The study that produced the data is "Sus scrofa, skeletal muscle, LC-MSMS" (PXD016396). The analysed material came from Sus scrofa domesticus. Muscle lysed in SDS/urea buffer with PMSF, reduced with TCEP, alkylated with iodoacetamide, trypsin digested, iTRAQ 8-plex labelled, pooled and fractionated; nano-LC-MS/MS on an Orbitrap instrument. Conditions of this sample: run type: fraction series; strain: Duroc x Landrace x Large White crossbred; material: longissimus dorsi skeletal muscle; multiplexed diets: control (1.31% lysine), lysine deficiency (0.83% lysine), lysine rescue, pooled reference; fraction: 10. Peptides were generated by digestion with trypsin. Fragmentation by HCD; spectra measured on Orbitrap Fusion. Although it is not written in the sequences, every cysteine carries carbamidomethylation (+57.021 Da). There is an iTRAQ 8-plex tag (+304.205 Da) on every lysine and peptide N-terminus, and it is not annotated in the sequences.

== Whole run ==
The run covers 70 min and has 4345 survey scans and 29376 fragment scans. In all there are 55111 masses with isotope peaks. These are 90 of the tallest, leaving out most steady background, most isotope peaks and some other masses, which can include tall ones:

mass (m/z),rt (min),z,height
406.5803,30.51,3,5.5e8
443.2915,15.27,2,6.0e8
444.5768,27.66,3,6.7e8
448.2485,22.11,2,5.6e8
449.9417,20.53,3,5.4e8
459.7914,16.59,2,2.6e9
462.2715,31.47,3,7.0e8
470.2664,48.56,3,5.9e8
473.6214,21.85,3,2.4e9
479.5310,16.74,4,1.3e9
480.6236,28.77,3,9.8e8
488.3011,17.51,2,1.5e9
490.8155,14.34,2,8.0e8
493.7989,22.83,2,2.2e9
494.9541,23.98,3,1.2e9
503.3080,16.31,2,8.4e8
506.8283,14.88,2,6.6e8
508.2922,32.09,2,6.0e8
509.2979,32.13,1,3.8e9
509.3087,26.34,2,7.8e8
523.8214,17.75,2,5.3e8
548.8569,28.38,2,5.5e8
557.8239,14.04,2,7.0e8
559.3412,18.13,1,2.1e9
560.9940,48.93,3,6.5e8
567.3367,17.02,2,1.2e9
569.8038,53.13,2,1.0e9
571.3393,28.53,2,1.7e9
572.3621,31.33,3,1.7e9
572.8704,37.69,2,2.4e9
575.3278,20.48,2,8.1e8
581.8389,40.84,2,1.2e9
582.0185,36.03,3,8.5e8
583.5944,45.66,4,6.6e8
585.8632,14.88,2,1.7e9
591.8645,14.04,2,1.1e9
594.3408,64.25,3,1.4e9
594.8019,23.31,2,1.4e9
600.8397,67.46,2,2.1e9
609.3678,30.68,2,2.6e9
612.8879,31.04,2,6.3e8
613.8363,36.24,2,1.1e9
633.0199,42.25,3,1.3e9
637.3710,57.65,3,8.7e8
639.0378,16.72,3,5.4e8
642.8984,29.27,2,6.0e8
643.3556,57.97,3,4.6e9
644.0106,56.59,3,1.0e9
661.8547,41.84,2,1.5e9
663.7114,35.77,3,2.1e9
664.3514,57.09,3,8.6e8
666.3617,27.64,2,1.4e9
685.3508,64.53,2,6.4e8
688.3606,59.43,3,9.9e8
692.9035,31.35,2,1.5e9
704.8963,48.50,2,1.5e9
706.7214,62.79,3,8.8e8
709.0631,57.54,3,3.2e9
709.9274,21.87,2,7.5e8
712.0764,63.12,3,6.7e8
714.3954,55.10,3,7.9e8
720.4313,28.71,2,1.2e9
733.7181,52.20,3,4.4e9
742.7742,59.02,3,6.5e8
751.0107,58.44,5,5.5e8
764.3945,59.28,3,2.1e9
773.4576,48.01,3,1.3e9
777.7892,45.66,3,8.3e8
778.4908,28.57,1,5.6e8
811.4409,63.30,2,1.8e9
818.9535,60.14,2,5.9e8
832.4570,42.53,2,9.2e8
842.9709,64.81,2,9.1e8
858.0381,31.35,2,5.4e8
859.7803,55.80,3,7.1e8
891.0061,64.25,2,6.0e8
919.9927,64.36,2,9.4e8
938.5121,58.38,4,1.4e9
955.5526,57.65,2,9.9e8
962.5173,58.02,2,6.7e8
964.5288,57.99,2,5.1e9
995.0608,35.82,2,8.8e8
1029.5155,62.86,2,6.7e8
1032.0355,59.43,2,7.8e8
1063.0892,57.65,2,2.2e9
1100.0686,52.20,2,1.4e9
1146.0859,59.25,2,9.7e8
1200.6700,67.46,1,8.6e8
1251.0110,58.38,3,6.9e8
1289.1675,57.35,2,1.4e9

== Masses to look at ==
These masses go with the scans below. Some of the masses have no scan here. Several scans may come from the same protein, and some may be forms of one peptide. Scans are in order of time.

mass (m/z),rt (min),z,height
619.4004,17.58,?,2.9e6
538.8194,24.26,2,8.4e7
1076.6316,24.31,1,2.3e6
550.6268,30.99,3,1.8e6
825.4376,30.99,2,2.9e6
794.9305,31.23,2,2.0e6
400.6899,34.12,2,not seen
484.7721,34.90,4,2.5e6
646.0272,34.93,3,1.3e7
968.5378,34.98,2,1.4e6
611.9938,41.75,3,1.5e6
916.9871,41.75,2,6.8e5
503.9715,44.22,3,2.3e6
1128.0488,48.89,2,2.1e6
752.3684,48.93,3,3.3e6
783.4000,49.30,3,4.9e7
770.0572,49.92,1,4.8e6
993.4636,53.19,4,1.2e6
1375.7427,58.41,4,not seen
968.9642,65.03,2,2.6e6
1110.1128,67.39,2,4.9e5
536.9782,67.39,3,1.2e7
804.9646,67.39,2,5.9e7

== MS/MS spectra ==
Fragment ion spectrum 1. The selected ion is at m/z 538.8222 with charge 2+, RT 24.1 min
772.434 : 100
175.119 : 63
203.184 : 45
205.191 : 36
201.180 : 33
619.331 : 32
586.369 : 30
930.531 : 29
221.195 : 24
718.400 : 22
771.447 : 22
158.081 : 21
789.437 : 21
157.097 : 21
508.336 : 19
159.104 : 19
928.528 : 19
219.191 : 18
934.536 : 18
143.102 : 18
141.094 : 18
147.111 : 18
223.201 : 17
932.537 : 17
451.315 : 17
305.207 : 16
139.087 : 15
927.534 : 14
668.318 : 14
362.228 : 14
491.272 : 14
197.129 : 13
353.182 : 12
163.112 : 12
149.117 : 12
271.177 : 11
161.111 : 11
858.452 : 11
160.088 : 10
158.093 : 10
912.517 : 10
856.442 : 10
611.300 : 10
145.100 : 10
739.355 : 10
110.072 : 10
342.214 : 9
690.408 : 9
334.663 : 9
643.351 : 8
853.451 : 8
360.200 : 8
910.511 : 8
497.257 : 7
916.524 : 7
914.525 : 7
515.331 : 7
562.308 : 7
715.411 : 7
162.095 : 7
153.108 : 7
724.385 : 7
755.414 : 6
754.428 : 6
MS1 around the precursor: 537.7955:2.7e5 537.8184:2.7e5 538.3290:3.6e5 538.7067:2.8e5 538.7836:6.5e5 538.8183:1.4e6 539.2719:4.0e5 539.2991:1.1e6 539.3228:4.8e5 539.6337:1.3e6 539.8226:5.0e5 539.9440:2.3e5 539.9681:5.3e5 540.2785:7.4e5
ID: GEAGVALR [99%]
Source protein: Tripartite motif-containing protein 72 (MG53, A0A1W6R2B4)
Marked peaks:
  175.119 y1
  619.331 b4
  586.369 y6
  718.400 b5
  789.437 b6
  362.228 b1
  491.272 b2
  271.177 y2-NH3
  158.093 y1-NH3
  342.214 y3-NH3
  690.408 a5
  515.331 y5
  562.308 b3
  715.411 y7

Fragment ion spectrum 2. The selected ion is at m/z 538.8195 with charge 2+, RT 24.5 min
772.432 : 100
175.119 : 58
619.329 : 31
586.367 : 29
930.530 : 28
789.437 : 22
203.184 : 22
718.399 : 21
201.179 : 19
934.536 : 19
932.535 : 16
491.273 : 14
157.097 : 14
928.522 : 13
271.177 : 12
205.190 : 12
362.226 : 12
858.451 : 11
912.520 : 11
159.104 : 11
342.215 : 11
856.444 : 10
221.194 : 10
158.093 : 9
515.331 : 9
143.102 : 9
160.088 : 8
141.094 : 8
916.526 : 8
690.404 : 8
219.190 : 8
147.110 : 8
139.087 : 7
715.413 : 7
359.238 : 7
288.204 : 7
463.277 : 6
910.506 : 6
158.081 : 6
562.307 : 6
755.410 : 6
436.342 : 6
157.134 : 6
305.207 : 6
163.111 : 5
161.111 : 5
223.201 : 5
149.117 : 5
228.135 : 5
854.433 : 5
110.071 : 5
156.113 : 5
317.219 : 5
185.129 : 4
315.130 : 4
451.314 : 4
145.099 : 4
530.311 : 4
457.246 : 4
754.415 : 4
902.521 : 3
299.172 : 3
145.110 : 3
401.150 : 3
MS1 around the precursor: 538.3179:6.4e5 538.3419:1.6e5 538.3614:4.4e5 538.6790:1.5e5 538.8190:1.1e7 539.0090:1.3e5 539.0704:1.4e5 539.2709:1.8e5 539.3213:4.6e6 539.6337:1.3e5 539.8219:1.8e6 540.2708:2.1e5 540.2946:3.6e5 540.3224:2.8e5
The same precursor as scan 1 and at about the same time. Shared peaks include that scan's b3, b4, b5, b6, y1, y5, y6 and y7.
ID: GEAGVALR [99%]
Source protein: Tripartite motif-containing protein 72 (MG53, A0A1W6R2B4)
Marked peaks:
  175.119 y1
  619.329 b4
  586.367 y6
  789.437 b6
  718.399 b5
  491.273 b2
  271.177 y2-NH3
  342.215 y3-NH3
  158.093 y1-NH3
  515.331 y5
  690.404 a5
  715.413 y7
  359.238 y3
  288.204 y2
  463.277 a2
  562.307 b3
  228.135 internal AGV
  530.311 p-NH3^2+
  902.521 b7
  299.172 internal AGVA

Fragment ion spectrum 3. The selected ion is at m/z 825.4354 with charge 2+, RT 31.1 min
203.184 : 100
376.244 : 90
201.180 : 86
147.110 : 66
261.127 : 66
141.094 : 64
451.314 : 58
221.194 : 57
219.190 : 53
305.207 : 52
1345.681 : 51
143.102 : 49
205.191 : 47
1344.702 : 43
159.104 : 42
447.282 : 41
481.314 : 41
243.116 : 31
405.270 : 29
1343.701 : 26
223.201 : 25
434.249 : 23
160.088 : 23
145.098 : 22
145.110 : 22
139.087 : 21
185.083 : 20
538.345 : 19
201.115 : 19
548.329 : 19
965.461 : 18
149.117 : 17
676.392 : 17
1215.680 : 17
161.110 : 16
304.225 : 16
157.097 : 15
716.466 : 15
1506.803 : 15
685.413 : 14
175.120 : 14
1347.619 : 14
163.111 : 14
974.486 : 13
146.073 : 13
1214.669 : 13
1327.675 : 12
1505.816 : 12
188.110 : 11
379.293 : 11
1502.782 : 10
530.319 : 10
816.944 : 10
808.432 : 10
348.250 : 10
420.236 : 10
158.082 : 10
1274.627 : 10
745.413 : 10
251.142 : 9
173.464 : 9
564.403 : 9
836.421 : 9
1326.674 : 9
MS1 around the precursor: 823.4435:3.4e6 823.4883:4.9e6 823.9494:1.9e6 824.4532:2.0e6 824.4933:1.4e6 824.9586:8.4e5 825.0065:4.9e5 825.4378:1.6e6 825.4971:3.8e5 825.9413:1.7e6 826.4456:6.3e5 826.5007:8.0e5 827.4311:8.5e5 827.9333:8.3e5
ID: AATQCEFSK [99%]
Source protein: Methylcrotonyl-CoA carboxylase subunit 1 (MCCC1, A0A4X1UXD8)
Marked peaks:
  376.244 b1
  451.314 y1
  305.207 cleaved tag
  447.282 b2
  538.345 y2
  548.329 b3
  965.461 b6
  676.392 b4
  685.413 y3
  974.486 y5
  530.319 b3-H2O
  348.250 a1
  1274.627 y8
  836.421 b5

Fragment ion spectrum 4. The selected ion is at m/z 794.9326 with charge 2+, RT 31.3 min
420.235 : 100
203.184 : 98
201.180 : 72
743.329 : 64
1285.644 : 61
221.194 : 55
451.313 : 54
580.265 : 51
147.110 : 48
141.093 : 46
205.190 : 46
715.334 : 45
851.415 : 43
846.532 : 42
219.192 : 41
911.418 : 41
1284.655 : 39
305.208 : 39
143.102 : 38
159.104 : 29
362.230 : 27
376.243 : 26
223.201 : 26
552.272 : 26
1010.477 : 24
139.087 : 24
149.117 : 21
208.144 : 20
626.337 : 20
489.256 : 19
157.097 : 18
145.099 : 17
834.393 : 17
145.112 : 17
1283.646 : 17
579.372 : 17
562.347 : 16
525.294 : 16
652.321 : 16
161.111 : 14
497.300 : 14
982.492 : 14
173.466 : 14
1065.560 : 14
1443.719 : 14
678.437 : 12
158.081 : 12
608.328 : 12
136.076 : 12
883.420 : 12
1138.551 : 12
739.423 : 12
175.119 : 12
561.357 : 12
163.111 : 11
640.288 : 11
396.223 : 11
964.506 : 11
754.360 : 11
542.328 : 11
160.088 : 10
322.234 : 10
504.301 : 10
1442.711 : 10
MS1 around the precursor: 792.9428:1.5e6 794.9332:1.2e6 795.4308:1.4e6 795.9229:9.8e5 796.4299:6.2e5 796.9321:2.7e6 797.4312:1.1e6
ID: DCYPAVQK [99%]
Source protein: Importin subunit beta-1 (A0A4X1UNJ1)
Marked peaks:
  420.235 b1
  743.329 b3
  451.313 y1
  580.265 b2
  715.334 a3
  846.532 y5
  911.418 b5
  305.208 cleaved tag
  552.272 a2
  1010.477 b6
  579.372 y2
  562.347 y2-NH3
  982.492 a6
  678.437 y3
  136.076 immonium Y
  883.420 a5
  1138.551 b7
  561.357 y2-H2O
  396.223 internal PAVQ

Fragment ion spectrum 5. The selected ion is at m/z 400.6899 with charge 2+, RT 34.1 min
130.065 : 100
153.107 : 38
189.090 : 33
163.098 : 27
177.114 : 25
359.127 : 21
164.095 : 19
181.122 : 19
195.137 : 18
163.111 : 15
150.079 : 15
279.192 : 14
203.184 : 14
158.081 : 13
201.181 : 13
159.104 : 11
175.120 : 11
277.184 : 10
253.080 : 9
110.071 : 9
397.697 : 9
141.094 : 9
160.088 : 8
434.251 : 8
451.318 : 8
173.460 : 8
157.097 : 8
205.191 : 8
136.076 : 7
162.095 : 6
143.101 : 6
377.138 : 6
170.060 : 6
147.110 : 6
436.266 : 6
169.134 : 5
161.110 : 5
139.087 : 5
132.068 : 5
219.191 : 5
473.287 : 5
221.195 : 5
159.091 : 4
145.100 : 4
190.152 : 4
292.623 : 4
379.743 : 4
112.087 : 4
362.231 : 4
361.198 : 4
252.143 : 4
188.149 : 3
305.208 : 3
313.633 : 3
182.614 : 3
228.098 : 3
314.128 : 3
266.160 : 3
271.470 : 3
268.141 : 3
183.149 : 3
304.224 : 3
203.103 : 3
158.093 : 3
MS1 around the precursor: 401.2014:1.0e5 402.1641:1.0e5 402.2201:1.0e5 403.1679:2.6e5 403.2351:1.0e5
ID: not identified

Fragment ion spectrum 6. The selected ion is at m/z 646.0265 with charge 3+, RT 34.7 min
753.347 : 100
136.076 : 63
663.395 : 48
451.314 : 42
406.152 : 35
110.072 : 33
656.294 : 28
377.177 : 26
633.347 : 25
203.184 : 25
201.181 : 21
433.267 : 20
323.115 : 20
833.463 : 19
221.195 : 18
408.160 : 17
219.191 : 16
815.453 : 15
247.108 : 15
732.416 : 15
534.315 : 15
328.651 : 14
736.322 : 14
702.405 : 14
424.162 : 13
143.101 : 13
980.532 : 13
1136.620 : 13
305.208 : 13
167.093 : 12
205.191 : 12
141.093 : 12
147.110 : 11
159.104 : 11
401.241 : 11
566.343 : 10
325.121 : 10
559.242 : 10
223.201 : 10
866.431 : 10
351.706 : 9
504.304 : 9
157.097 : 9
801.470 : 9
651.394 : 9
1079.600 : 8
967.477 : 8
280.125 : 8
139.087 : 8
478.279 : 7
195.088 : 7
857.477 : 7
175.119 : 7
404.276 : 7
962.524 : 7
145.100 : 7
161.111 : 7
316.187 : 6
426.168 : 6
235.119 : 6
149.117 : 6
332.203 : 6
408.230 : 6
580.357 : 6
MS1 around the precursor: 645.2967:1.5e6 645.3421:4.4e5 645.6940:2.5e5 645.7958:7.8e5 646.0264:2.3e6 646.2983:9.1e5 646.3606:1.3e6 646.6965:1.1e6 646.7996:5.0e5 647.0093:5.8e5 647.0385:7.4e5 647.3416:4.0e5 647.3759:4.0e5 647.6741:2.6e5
ID: QAEVTFVGHPDK [99%]
Source protein: Nidogen-1 (NID1, F1RGY5)
Marked peaks:
  663.395 y3
  451.314 y1
  110.072 immonium H
  633.347 b3
  433.267 b1
  833.463 b5
  815.453 b5-H2O
  732.416 b4
  980.532 b6
  1136.620 b8
  566.343 y2
  504.304 b2
  1079.600 b7
  857.477 y5
  962.524 b6-H2O
  332.203 y3^2+

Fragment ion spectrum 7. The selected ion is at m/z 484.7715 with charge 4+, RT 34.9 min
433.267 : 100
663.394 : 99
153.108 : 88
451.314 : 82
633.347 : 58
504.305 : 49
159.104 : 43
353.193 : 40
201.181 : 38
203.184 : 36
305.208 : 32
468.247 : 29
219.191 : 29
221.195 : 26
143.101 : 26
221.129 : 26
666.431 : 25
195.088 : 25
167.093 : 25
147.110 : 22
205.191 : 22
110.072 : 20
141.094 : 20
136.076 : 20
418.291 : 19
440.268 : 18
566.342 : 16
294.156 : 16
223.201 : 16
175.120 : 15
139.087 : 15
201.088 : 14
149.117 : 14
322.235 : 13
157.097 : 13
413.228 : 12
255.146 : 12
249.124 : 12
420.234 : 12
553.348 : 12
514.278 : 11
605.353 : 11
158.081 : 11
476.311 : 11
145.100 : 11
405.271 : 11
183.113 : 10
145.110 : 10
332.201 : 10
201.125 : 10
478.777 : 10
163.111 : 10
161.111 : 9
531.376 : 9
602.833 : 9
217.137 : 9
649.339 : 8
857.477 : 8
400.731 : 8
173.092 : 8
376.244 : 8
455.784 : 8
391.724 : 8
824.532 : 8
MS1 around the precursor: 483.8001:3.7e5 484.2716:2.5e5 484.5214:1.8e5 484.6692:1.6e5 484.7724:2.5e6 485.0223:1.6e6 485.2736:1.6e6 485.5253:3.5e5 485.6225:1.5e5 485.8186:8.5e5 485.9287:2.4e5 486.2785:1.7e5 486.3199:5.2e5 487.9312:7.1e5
Same neutral mass as scan 6, in a different charge state and at about the same time. Recurring here: that scan's b1, b2, b3, y1, y2, y3, y3^2+ and y5.
ID: QAEVTFVGHPDK [99%]
Source protein: Nidogen-1 (NID1, F1RGY5)
Marked peaks:
  433.267 b1
  663.394 y3
  451.314 y1
  633.347 b3
  504.305 b2
  110.072 immonium H
  566.342 y2
  294.156 internal VGH
  420.234 y5-H2O^2+
  605.353 a3
  476.311 a2
  405.271 a1
  332.201 y3^2+
  478.777 y6^2+
  602.833 y8^2+
  857.477 y5
  400.731 y4^2+
  391.724 y4-H2O^2+

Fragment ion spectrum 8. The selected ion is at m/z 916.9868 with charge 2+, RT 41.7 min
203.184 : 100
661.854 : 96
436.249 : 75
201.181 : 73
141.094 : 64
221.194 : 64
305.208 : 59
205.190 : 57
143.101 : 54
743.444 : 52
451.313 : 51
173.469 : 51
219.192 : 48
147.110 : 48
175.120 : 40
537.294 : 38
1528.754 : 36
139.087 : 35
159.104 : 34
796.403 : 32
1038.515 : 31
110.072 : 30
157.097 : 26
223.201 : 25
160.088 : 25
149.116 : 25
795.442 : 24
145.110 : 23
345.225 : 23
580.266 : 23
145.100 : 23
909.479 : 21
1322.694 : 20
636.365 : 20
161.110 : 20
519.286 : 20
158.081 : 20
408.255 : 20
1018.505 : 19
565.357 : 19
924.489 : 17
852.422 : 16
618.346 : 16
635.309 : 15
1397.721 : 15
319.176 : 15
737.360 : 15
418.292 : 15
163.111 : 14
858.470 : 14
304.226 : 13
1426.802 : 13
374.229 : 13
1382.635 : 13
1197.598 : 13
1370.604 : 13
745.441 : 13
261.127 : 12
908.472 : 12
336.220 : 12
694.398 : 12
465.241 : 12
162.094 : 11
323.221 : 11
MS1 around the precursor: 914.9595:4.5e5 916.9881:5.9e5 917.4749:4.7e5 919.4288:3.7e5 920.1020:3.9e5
ID: MTVCLETENK [99%]
Source protein: Biliverdin reductase A (BLVRA, A0A4X1UGZ2)
Marked peaks:
  436.249 b1
  305.208 cleaved tag
  451.313 y1
  537.294 b2
  796.403 b4
  1038.515 b6
  795.442 y4
  909.479 b5
  636.365 b3
  519.286 y6^2+
  408.255 a1
  565.357 y2
  924.489 y5
  618.346 b3-H2O
  1397.721 y9
  1382.635 b9
  1197.598 y7
  908.472 p-NH3^2+
  694.398 y3

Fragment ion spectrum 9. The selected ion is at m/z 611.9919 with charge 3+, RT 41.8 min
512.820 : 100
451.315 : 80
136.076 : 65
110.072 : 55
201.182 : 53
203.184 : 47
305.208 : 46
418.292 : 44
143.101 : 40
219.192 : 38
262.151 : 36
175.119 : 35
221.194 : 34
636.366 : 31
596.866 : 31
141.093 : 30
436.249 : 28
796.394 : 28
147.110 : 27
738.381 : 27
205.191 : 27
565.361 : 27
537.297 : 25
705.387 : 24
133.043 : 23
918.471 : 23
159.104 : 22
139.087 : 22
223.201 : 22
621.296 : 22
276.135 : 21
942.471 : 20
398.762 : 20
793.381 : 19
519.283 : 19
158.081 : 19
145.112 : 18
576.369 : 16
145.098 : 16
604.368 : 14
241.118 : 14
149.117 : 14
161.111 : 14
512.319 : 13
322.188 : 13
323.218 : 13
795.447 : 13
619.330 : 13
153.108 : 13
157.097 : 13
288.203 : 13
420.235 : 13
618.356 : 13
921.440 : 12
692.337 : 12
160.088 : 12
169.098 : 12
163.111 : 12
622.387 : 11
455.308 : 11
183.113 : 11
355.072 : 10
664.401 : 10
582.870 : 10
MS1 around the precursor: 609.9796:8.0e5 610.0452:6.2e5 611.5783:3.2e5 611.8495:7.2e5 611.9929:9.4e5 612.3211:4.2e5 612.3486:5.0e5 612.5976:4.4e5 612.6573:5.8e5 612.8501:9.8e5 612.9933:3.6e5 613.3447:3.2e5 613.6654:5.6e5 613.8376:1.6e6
ID: MTVCLETENK as its M+1 isotope [99%]
Source protein: Biliverdin reductase A (BLVRA, A0A4X1UGZ2)
Marked peaks:
  451.315 y1
  636.366 b3
  436.249 b1
  796.394 b4
  565.361 y2
  537.297 b2
  133.043 immonium C(cam)
  519.283 y6^2+
  795.447 y4
  618.356 b3-H2O

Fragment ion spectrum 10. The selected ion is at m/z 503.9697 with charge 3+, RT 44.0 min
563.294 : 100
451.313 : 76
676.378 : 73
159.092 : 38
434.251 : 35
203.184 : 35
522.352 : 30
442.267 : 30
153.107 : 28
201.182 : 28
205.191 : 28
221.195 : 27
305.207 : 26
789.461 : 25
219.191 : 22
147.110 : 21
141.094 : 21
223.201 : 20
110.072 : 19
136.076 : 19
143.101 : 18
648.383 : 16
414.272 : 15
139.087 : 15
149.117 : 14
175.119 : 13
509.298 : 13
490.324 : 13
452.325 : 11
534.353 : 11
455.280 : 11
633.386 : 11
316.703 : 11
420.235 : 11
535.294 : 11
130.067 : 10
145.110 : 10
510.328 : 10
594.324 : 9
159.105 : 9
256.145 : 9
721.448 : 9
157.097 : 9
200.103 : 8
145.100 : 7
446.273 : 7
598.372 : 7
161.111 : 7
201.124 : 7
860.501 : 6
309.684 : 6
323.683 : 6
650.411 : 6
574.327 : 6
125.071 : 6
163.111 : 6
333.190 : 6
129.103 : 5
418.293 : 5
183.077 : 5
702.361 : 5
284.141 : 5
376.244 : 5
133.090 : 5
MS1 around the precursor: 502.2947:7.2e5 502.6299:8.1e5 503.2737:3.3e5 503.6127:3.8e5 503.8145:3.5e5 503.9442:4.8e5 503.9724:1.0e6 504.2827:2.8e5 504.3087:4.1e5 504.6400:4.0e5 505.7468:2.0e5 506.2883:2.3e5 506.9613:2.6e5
ID: EEILAQAK [95%]
Source protein: Myosin-9 (MYH9, A0A8D1E3F8)
Marked peaks:
  563.294 b2
  451.313 y1
  676.378 b3
  434.251 b1
  522.352 y2
  789.461 b4
  648.383 a3
  633.386 y3-NH3
  535.294 a2
  721.448 y4
  860.501 b5
  650.411 y3

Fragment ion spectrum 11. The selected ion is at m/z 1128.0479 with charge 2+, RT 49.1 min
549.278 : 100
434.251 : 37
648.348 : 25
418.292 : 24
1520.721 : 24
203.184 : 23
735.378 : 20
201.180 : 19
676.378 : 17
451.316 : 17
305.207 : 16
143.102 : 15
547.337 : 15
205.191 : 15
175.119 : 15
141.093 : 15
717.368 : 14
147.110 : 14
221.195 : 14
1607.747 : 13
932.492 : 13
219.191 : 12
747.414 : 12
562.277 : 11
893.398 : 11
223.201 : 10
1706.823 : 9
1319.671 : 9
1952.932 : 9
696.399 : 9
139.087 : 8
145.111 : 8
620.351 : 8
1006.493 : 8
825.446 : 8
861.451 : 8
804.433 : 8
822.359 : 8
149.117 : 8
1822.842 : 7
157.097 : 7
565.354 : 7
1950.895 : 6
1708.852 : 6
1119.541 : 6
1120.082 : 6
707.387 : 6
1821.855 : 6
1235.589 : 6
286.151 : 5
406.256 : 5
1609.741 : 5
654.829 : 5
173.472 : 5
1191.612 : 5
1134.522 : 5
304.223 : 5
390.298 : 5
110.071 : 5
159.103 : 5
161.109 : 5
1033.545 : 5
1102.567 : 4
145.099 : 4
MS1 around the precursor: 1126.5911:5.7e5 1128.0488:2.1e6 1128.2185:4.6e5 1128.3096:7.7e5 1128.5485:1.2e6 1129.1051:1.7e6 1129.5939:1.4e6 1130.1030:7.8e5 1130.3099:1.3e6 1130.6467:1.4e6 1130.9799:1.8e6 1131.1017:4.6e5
ID: EDVSPSTTQLAMECVQR [99%]
Source protein: Nidogen-1 (NID1, F1RGY5)
Marked peaks:
  549.278 b2
  434.251 b1
  648.348 b3
  1520.721 y13
  735.378 b4
  175.119 y1
  717.368 b4-H2O
  1607.747 y14
  562.277 y4
  893.398 y7
  1706.823 y15
  1952.932 b15
  620.351 a3
  1006.493 y8
  822.359 y6
  1119.541 p-NH3^2+
  707.387 a4
  1821.855 y16
  1235.589 y10
  286.151 y2-NH3
  406.256 a1
  1134.522 y9

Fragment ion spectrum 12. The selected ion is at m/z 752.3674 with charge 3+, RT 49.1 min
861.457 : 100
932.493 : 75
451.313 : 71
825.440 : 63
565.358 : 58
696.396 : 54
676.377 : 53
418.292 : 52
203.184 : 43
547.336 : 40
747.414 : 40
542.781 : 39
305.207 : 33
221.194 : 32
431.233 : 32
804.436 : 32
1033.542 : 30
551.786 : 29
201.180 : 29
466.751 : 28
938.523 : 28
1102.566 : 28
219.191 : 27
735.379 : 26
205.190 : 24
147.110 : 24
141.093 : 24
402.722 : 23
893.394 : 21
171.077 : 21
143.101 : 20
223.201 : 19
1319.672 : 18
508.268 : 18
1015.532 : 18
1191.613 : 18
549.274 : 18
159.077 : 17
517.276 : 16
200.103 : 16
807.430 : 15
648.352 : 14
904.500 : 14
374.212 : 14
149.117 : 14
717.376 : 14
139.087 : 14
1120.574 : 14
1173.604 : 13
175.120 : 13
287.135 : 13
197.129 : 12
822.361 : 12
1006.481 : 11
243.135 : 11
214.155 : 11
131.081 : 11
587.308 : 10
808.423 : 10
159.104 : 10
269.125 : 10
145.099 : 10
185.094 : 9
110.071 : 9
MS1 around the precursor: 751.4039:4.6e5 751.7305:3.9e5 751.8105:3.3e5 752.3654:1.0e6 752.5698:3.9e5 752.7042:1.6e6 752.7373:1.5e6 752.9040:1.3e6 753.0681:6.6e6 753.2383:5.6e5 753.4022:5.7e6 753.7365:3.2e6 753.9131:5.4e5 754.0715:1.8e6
Same neutral mass as scan 11, in a different charge state and at about the same time. Shared peaks include scan 11's b2, b3, b4, y1, y6, y7 and y8.
ID: EDVSPSTTQLAMECVQR [90%]
Source protein: Nidogen-1 (NID1, F1RGY5)
Marked peaks:
  735.379 b4
  893.394 y7
  549.274 b2
  648.352 b3
  717.376 b4-H2O
  175.120 y1
  822.361 y6
  1006.481 y8
Looks chimeric with: LEEAGGATSAQIEMNK, charge 3, m/z 753.07; its peaks: b2 547.336, y2 565.358, b3 676.377, b4 747.414, b5 804.436, y4 825.440, b6 861.457, b7 932.493, y5 938.523, b8 1033.542, b9 1120.574, b10 1191.613, b11 1319.672

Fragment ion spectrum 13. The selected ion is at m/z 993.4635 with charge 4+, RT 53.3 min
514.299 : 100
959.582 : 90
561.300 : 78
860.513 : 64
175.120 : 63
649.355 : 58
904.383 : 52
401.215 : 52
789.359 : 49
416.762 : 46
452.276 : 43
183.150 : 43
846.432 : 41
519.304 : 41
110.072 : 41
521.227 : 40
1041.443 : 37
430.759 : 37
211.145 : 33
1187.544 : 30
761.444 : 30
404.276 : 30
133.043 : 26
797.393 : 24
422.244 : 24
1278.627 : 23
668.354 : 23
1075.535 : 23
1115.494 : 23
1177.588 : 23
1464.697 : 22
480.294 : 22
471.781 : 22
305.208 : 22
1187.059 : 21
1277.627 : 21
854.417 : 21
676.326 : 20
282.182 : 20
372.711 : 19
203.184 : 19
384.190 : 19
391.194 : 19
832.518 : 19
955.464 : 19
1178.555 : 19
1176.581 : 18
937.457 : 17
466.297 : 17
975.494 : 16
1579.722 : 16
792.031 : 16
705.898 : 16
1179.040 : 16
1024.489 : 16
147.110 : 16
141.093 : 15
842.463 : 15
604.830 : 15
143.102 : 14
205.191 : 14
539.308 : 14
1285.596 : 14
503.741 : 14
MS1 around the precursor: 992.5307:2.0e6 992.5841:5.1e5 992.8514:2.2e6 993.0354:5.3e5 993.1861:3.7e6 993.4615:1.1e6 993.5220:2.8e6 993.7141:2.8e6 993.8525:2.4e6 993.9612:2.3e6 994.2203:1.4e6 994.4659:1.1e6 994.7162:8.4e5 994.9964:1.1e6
ID: FSEEGTCVAVVDQRPINYCETGLHDCDIPER [99%]
Source protein: Nidogen-1 (NID1, F1RGY5)
Marked peaks:
  514.299 y4
  175.120 y1
  904.383 y7
  401.215 y3
  789.359 y6
  452.276 b1
  110.072 immonium H
  521.227 y8^2+
  1041.443 y8
  133.043 immonium C(cam)
  797.393 b4
  668.354 b3
  1115.494 b7
  1187.059 y19^2+
  854.417 b5
  384.190 y3-NH3
  391.194 internal INY
  955.464 b6
  1176.581 b18-H2O^2+
  937.457 b6-H2O
  539.308 b2
  1285.596 b9

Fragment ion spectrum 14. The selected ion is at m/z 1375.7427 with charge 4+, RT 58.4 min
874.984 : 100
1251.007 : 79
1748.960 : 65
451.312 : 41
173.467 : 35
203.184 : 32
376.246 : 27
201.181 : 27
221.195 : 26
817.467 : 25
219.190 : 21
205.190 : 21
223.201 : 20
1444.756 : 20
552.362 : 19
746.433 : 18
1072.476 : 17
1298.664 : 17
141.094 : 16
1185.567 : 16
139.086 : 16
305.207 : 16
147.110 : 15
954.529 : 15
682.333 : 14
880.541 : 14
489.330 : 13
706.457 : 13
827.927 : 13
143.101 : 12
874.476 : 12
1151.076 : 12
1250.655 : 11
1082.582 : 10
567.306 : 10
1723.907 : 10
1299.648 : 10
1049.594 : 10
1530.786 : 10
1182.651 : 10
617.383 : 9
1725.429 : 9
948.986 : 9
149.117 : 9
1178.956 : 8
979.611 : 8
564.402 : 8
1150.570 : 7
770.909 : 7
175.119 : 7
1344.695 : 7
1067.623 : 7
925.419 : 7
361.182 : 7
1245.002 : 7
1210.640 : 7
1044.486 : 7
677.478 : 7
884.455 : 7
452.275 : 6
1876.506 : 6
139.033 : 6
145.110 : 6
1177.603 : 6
ID: no confident match

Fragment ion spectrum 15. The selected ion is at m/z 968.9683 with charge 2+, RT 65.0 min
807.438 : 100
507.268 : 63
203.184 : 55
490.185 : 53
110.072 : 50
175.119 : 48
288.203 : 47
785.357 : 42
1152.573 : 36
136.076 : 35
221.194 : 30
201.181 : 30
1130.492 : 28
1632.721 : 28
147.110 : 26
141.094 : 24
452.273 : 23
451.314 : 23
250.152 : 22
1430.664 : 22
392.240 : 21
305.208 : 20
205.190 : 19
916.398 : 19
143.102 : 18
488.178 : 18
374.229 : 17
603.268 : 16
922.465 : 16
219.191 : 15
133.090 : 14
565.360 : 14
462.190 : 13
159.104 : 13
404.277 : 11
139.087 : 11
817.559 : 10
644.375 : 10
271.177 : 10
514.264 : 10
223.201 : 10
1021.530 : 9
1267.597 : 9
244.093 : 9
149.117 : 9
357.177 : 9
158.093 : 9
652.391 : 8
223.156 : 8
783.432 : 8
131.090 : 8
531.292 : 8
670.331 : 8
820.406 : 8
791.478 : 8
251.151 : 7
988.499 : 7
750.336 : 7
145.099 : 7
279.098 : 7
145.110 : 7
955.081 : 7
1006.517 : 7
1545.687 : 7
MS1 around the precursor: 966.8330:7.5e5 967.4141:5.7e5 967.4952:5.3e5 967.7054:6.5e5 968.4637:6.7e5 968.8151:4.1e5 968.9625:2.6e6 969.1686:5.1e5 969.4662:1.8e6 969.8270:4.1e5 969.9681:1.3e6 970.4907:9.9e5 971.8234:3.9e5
ID: SDYDMVDYLNELR [99%]
Source protein: Importin subunit beta-1 (A0A4X1UNJ1)
Marked peaks:
  807.438 y6
  507.268 b2
  175.119 y1
  288.203 y2
  785.357 b4
  1152.573 y9
  136.076 immonium Y
  1130.492 b7
  1632.721 b11-NH3
  1430.664 y11
  392.240 b1
  916.398 b5
  922.465 y7
  644.375 y5
  271.177 y2-NH3
  514.264 y4-NH3
  1021.530 y8
  1267.597 y10
  244.093 internal NE
  357.177 internal LNE
  158.093 y1-NH3
  531.292 y4
  670.331 b3
  279.098 internal DY
  1545.687 y12

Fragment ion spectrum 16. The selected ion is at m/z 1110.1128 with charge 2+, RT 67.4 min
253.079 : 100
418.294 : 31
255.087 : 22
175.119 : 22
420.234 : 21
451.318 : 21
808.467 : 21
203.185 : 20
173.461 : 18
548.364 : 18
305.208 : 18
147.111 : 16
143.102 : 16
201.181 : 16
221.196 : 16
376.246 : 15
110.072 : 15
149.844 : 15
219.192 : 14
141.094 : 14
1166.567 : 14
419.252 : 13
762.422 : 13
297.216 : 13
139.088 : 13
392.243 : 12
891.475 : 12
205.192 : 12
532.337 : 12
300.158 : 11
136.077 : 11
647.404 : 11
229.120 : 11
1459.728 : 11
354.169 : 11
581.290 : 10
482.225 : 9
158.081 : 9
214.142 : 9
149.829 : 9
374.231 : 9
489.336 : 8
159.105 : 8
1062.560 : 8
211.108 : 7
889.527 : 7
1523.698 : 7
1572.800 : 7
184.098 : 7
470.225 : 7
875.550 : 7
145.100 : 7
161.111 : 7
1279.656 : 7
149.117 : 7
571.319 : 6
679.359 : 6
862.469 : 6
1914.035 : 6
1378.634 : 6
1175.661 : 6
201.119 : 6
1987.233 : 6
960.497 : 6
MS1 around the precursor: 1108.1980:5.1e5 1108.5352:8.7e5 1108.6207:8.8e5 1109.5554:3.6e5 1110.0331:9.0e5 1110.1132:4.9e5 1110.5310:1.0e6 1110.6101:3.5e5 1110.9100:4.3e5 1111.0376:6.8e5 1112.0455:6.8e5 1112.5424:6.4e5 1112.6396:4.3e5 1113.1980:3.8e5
ID: SVGVLEQ(deam)QLVEVEETVR [25%]; else SVGVLEQQLVEVEETVR as its M+1 isotope [25%]; else SVGVLEQQ(deam)LVEVEETVR [20%]; else anything else [30%]
Source protein: Tripartite motif-containing protein 72 (MG53, A0A1W6R2B4), if the peptide is right
Marked peaks (first sequence):
  175.119 y1
  392.243 b1
  647.404 b4
  1459.728 y12
  889.527 b6
  1572.800 y13
  960.497 y8

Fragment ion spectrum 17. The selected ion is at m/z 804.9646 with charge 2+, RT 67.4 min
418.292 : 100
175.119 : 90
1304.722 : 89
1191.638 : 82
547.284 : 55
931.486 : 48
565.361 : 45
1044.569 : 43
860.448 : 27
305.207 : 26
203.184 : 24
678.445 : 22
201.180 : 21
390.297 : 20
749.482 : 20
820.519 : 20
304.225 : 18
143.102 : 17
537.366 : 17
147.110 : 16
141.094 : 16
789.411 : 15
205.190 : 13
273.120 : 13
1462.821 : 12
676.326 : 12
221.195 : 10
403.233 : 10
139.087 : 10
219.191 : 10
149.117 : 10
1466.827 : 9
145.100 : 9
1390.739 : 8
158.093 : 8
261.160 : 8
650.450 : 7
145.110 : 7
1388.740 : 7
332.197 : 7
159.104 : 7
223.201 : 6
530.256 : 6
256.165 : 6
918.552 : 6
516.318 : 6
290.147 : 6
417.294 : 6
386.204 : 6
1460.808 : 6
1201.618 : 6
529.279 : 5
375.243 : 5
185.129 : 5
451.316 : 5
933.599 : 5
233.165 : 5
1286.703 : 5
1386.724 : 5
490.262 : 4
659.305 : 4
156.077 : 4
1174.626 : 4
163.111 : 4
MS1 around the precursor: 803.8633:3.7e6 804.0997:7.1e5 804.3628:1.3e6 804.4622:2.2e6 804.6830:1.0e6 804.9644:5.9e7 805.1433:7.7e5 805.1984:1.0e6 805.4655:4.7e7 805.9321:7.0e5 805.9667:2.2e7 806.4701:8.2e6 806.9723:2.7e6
ID: LFLAALEGSLDR [99%]
Source protein: Tripartite motif-containing protein 72 (MG53, A0A1W6R2B4)
Marked peaks:
  418.292 b1
  175.119 y1
  1191.638 y11
  547.284 y5
  931.486 y9
  565.361 b2
  1044.569 y10
  860.448 y8
  678.445 b3
  390.297 a1
  749.482 b4
  820.519 b5
  537.366 a2
  789.411 y7
  273.120 y2-NH3
  676.326 y6
  403.233 y3
  158.093 y1-NH3
  261.160 internal FL
  650.450 a3
  332.197 internal FLA
  530.256 y5-NH3
  256.165 internal LAA
  290.147 y2
  386.204 y3-NH3
  529.279 y5-H2O
  185.129 internal LA
  933.599 b6
  233.165 internal FL-CO
  490.262 y4
  659.305 y6-NH3

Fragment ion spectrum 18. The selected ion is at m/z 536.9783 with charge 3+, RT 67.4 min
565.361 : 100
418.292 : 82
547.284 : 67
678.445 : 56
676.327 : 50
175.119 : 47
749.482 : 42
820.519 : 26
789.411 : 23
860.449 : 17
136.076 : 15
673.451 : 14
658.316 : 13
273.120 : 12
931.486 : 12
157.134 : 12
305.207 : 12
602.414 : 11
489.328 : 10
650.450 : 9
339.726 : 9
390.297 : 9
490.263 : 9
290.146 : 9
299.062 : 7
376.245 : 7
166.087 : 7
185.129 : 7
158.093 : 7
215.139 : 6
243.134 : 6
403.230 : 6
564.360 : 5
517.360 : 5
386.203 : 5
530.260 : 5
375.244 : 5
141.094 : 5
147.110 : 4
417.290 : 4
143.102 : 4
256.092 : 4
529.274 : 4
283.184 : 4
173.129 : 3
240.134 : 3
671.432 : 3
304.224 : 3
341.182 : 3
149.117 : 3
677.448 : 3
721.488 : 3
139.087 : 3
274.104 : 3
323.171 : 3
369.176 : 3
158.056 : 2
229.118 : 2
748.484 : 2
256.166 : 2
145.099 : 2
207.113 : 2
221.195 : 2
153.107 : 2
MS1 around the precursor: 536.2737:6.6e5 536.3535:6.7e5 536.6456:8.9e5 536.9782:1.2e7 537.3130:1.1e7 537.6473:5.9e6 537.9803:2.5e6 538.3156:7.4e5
Same neutral mass as scan 17, at another charge and at about the same time. Shared peaks include scan 17's y2, y3, y4, y5, y6, y7, y8 and y9.
ID: LFLAALEGSLDR [99%]
Source protein: Tripartite motif-containing protein 72 (MG53, A0A1W6R2B4)
Marked peaks:
  565.361 b2
  547.284 y5
  678.445 b3
  676.327 y6
  175.119 y1
  749.482 b4
  820.519 b5
  789.411 y7
  860.449 y8
  658.316 y6-H2O
  273.120 y2-NH3
  931.486 y9
  157.134 internal LA-CO
  650.450 a3
  490.263 y4
  290.146 y2
  185.129 internal LA
  158.093 y1-NH3
  215.139 internal LE-CO
  243.134 internal LE
  403.230 y3
  386.203 y3-NH3
  530.260 y5-NH3
  256.092 internal EGS-H2O
  529.274 y5-H2O
  721.488 a4
  274.104 internal EGS
  229.118 internal LD
  256.166 internal LAA

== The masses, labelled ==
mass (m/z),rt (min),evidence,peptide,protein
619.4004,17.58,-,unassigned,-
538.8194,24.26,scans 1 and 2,GEAGVALR,MG53
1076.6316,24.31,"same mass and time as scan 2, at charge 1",GEAGVALR,MG53
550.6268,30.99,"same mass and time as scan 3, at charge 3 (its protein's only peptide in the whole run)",AATQCEFSK,MCCC1 (rests on one peptide)
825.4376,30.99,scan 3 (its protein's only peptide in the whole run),AATQCEFSK,MCCC1 (rests on one peptide)
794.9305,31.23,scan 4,DCYPAVQK,Importin subunit beta-1 (A0A4X1UNJ1)
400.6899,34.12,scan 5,unassigned,-
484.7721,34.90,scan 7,QAEVTFVGHPDK,NID1
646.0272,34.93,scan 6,QAEVTFVGHPDK,NID1
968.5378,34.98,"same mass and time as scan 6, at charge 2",QAEVTFVGHPDK,NID1
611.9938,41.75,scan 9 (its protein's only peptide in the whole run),MTVCLETENK as its M+1 isotope,BLVRA (rests on one peptide)
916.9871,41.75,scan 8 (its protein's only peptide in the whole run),MTVCLETENK,BLVRA (rests on one peptide)
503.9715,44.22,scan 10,EEILAQAK,MYH9
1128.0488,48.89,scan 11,EDVSPSTTQLAMECVQR,NID1
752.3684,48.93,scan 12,EDVSPSTTQLAMECVQR,NID1
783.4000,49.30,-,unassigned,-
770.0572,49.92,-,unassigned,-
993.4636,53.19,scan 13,FSEEGTCVAVVDQRPINYCETGLHDCDIPER,NID1
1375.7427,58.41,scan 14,unassigned,-
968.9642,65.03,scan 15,SDYDMVDYLNELR,Importin subunit beta-1 (A0A4X1UNJ1)
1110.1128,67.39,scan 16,SVGVLEQ(deam)QLVEVEETVR (only a guess),"MG53, if the peptide is right"
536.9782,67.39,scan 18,LFLAALEGSLDR,MG53
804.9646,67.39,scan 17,LFLAALEGSLDR,MG53

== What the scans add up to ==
- Scans 1, 2, 17 and 18: 2 peptides of Tripartite motif-containing protein 72 (MG53, A0A1W6R2B4). These scans cover residues 181-192 and 199-206 of its 478 residues. Scan 16 may belong here too.
- Scans 4 and 15: 2 peptides of Importin subunit beta-1 (A0A4X1UNJ1). These scans cover residues 542-549 and 752-764 of its 879 residues.
- Scans 6, 7, 11, 12 and 13: 3 peptides of Nidogen-1 (NID1, F1RGY5). These scans cover residues 124-140, 516-527 and 741-771 of its 1309 residues.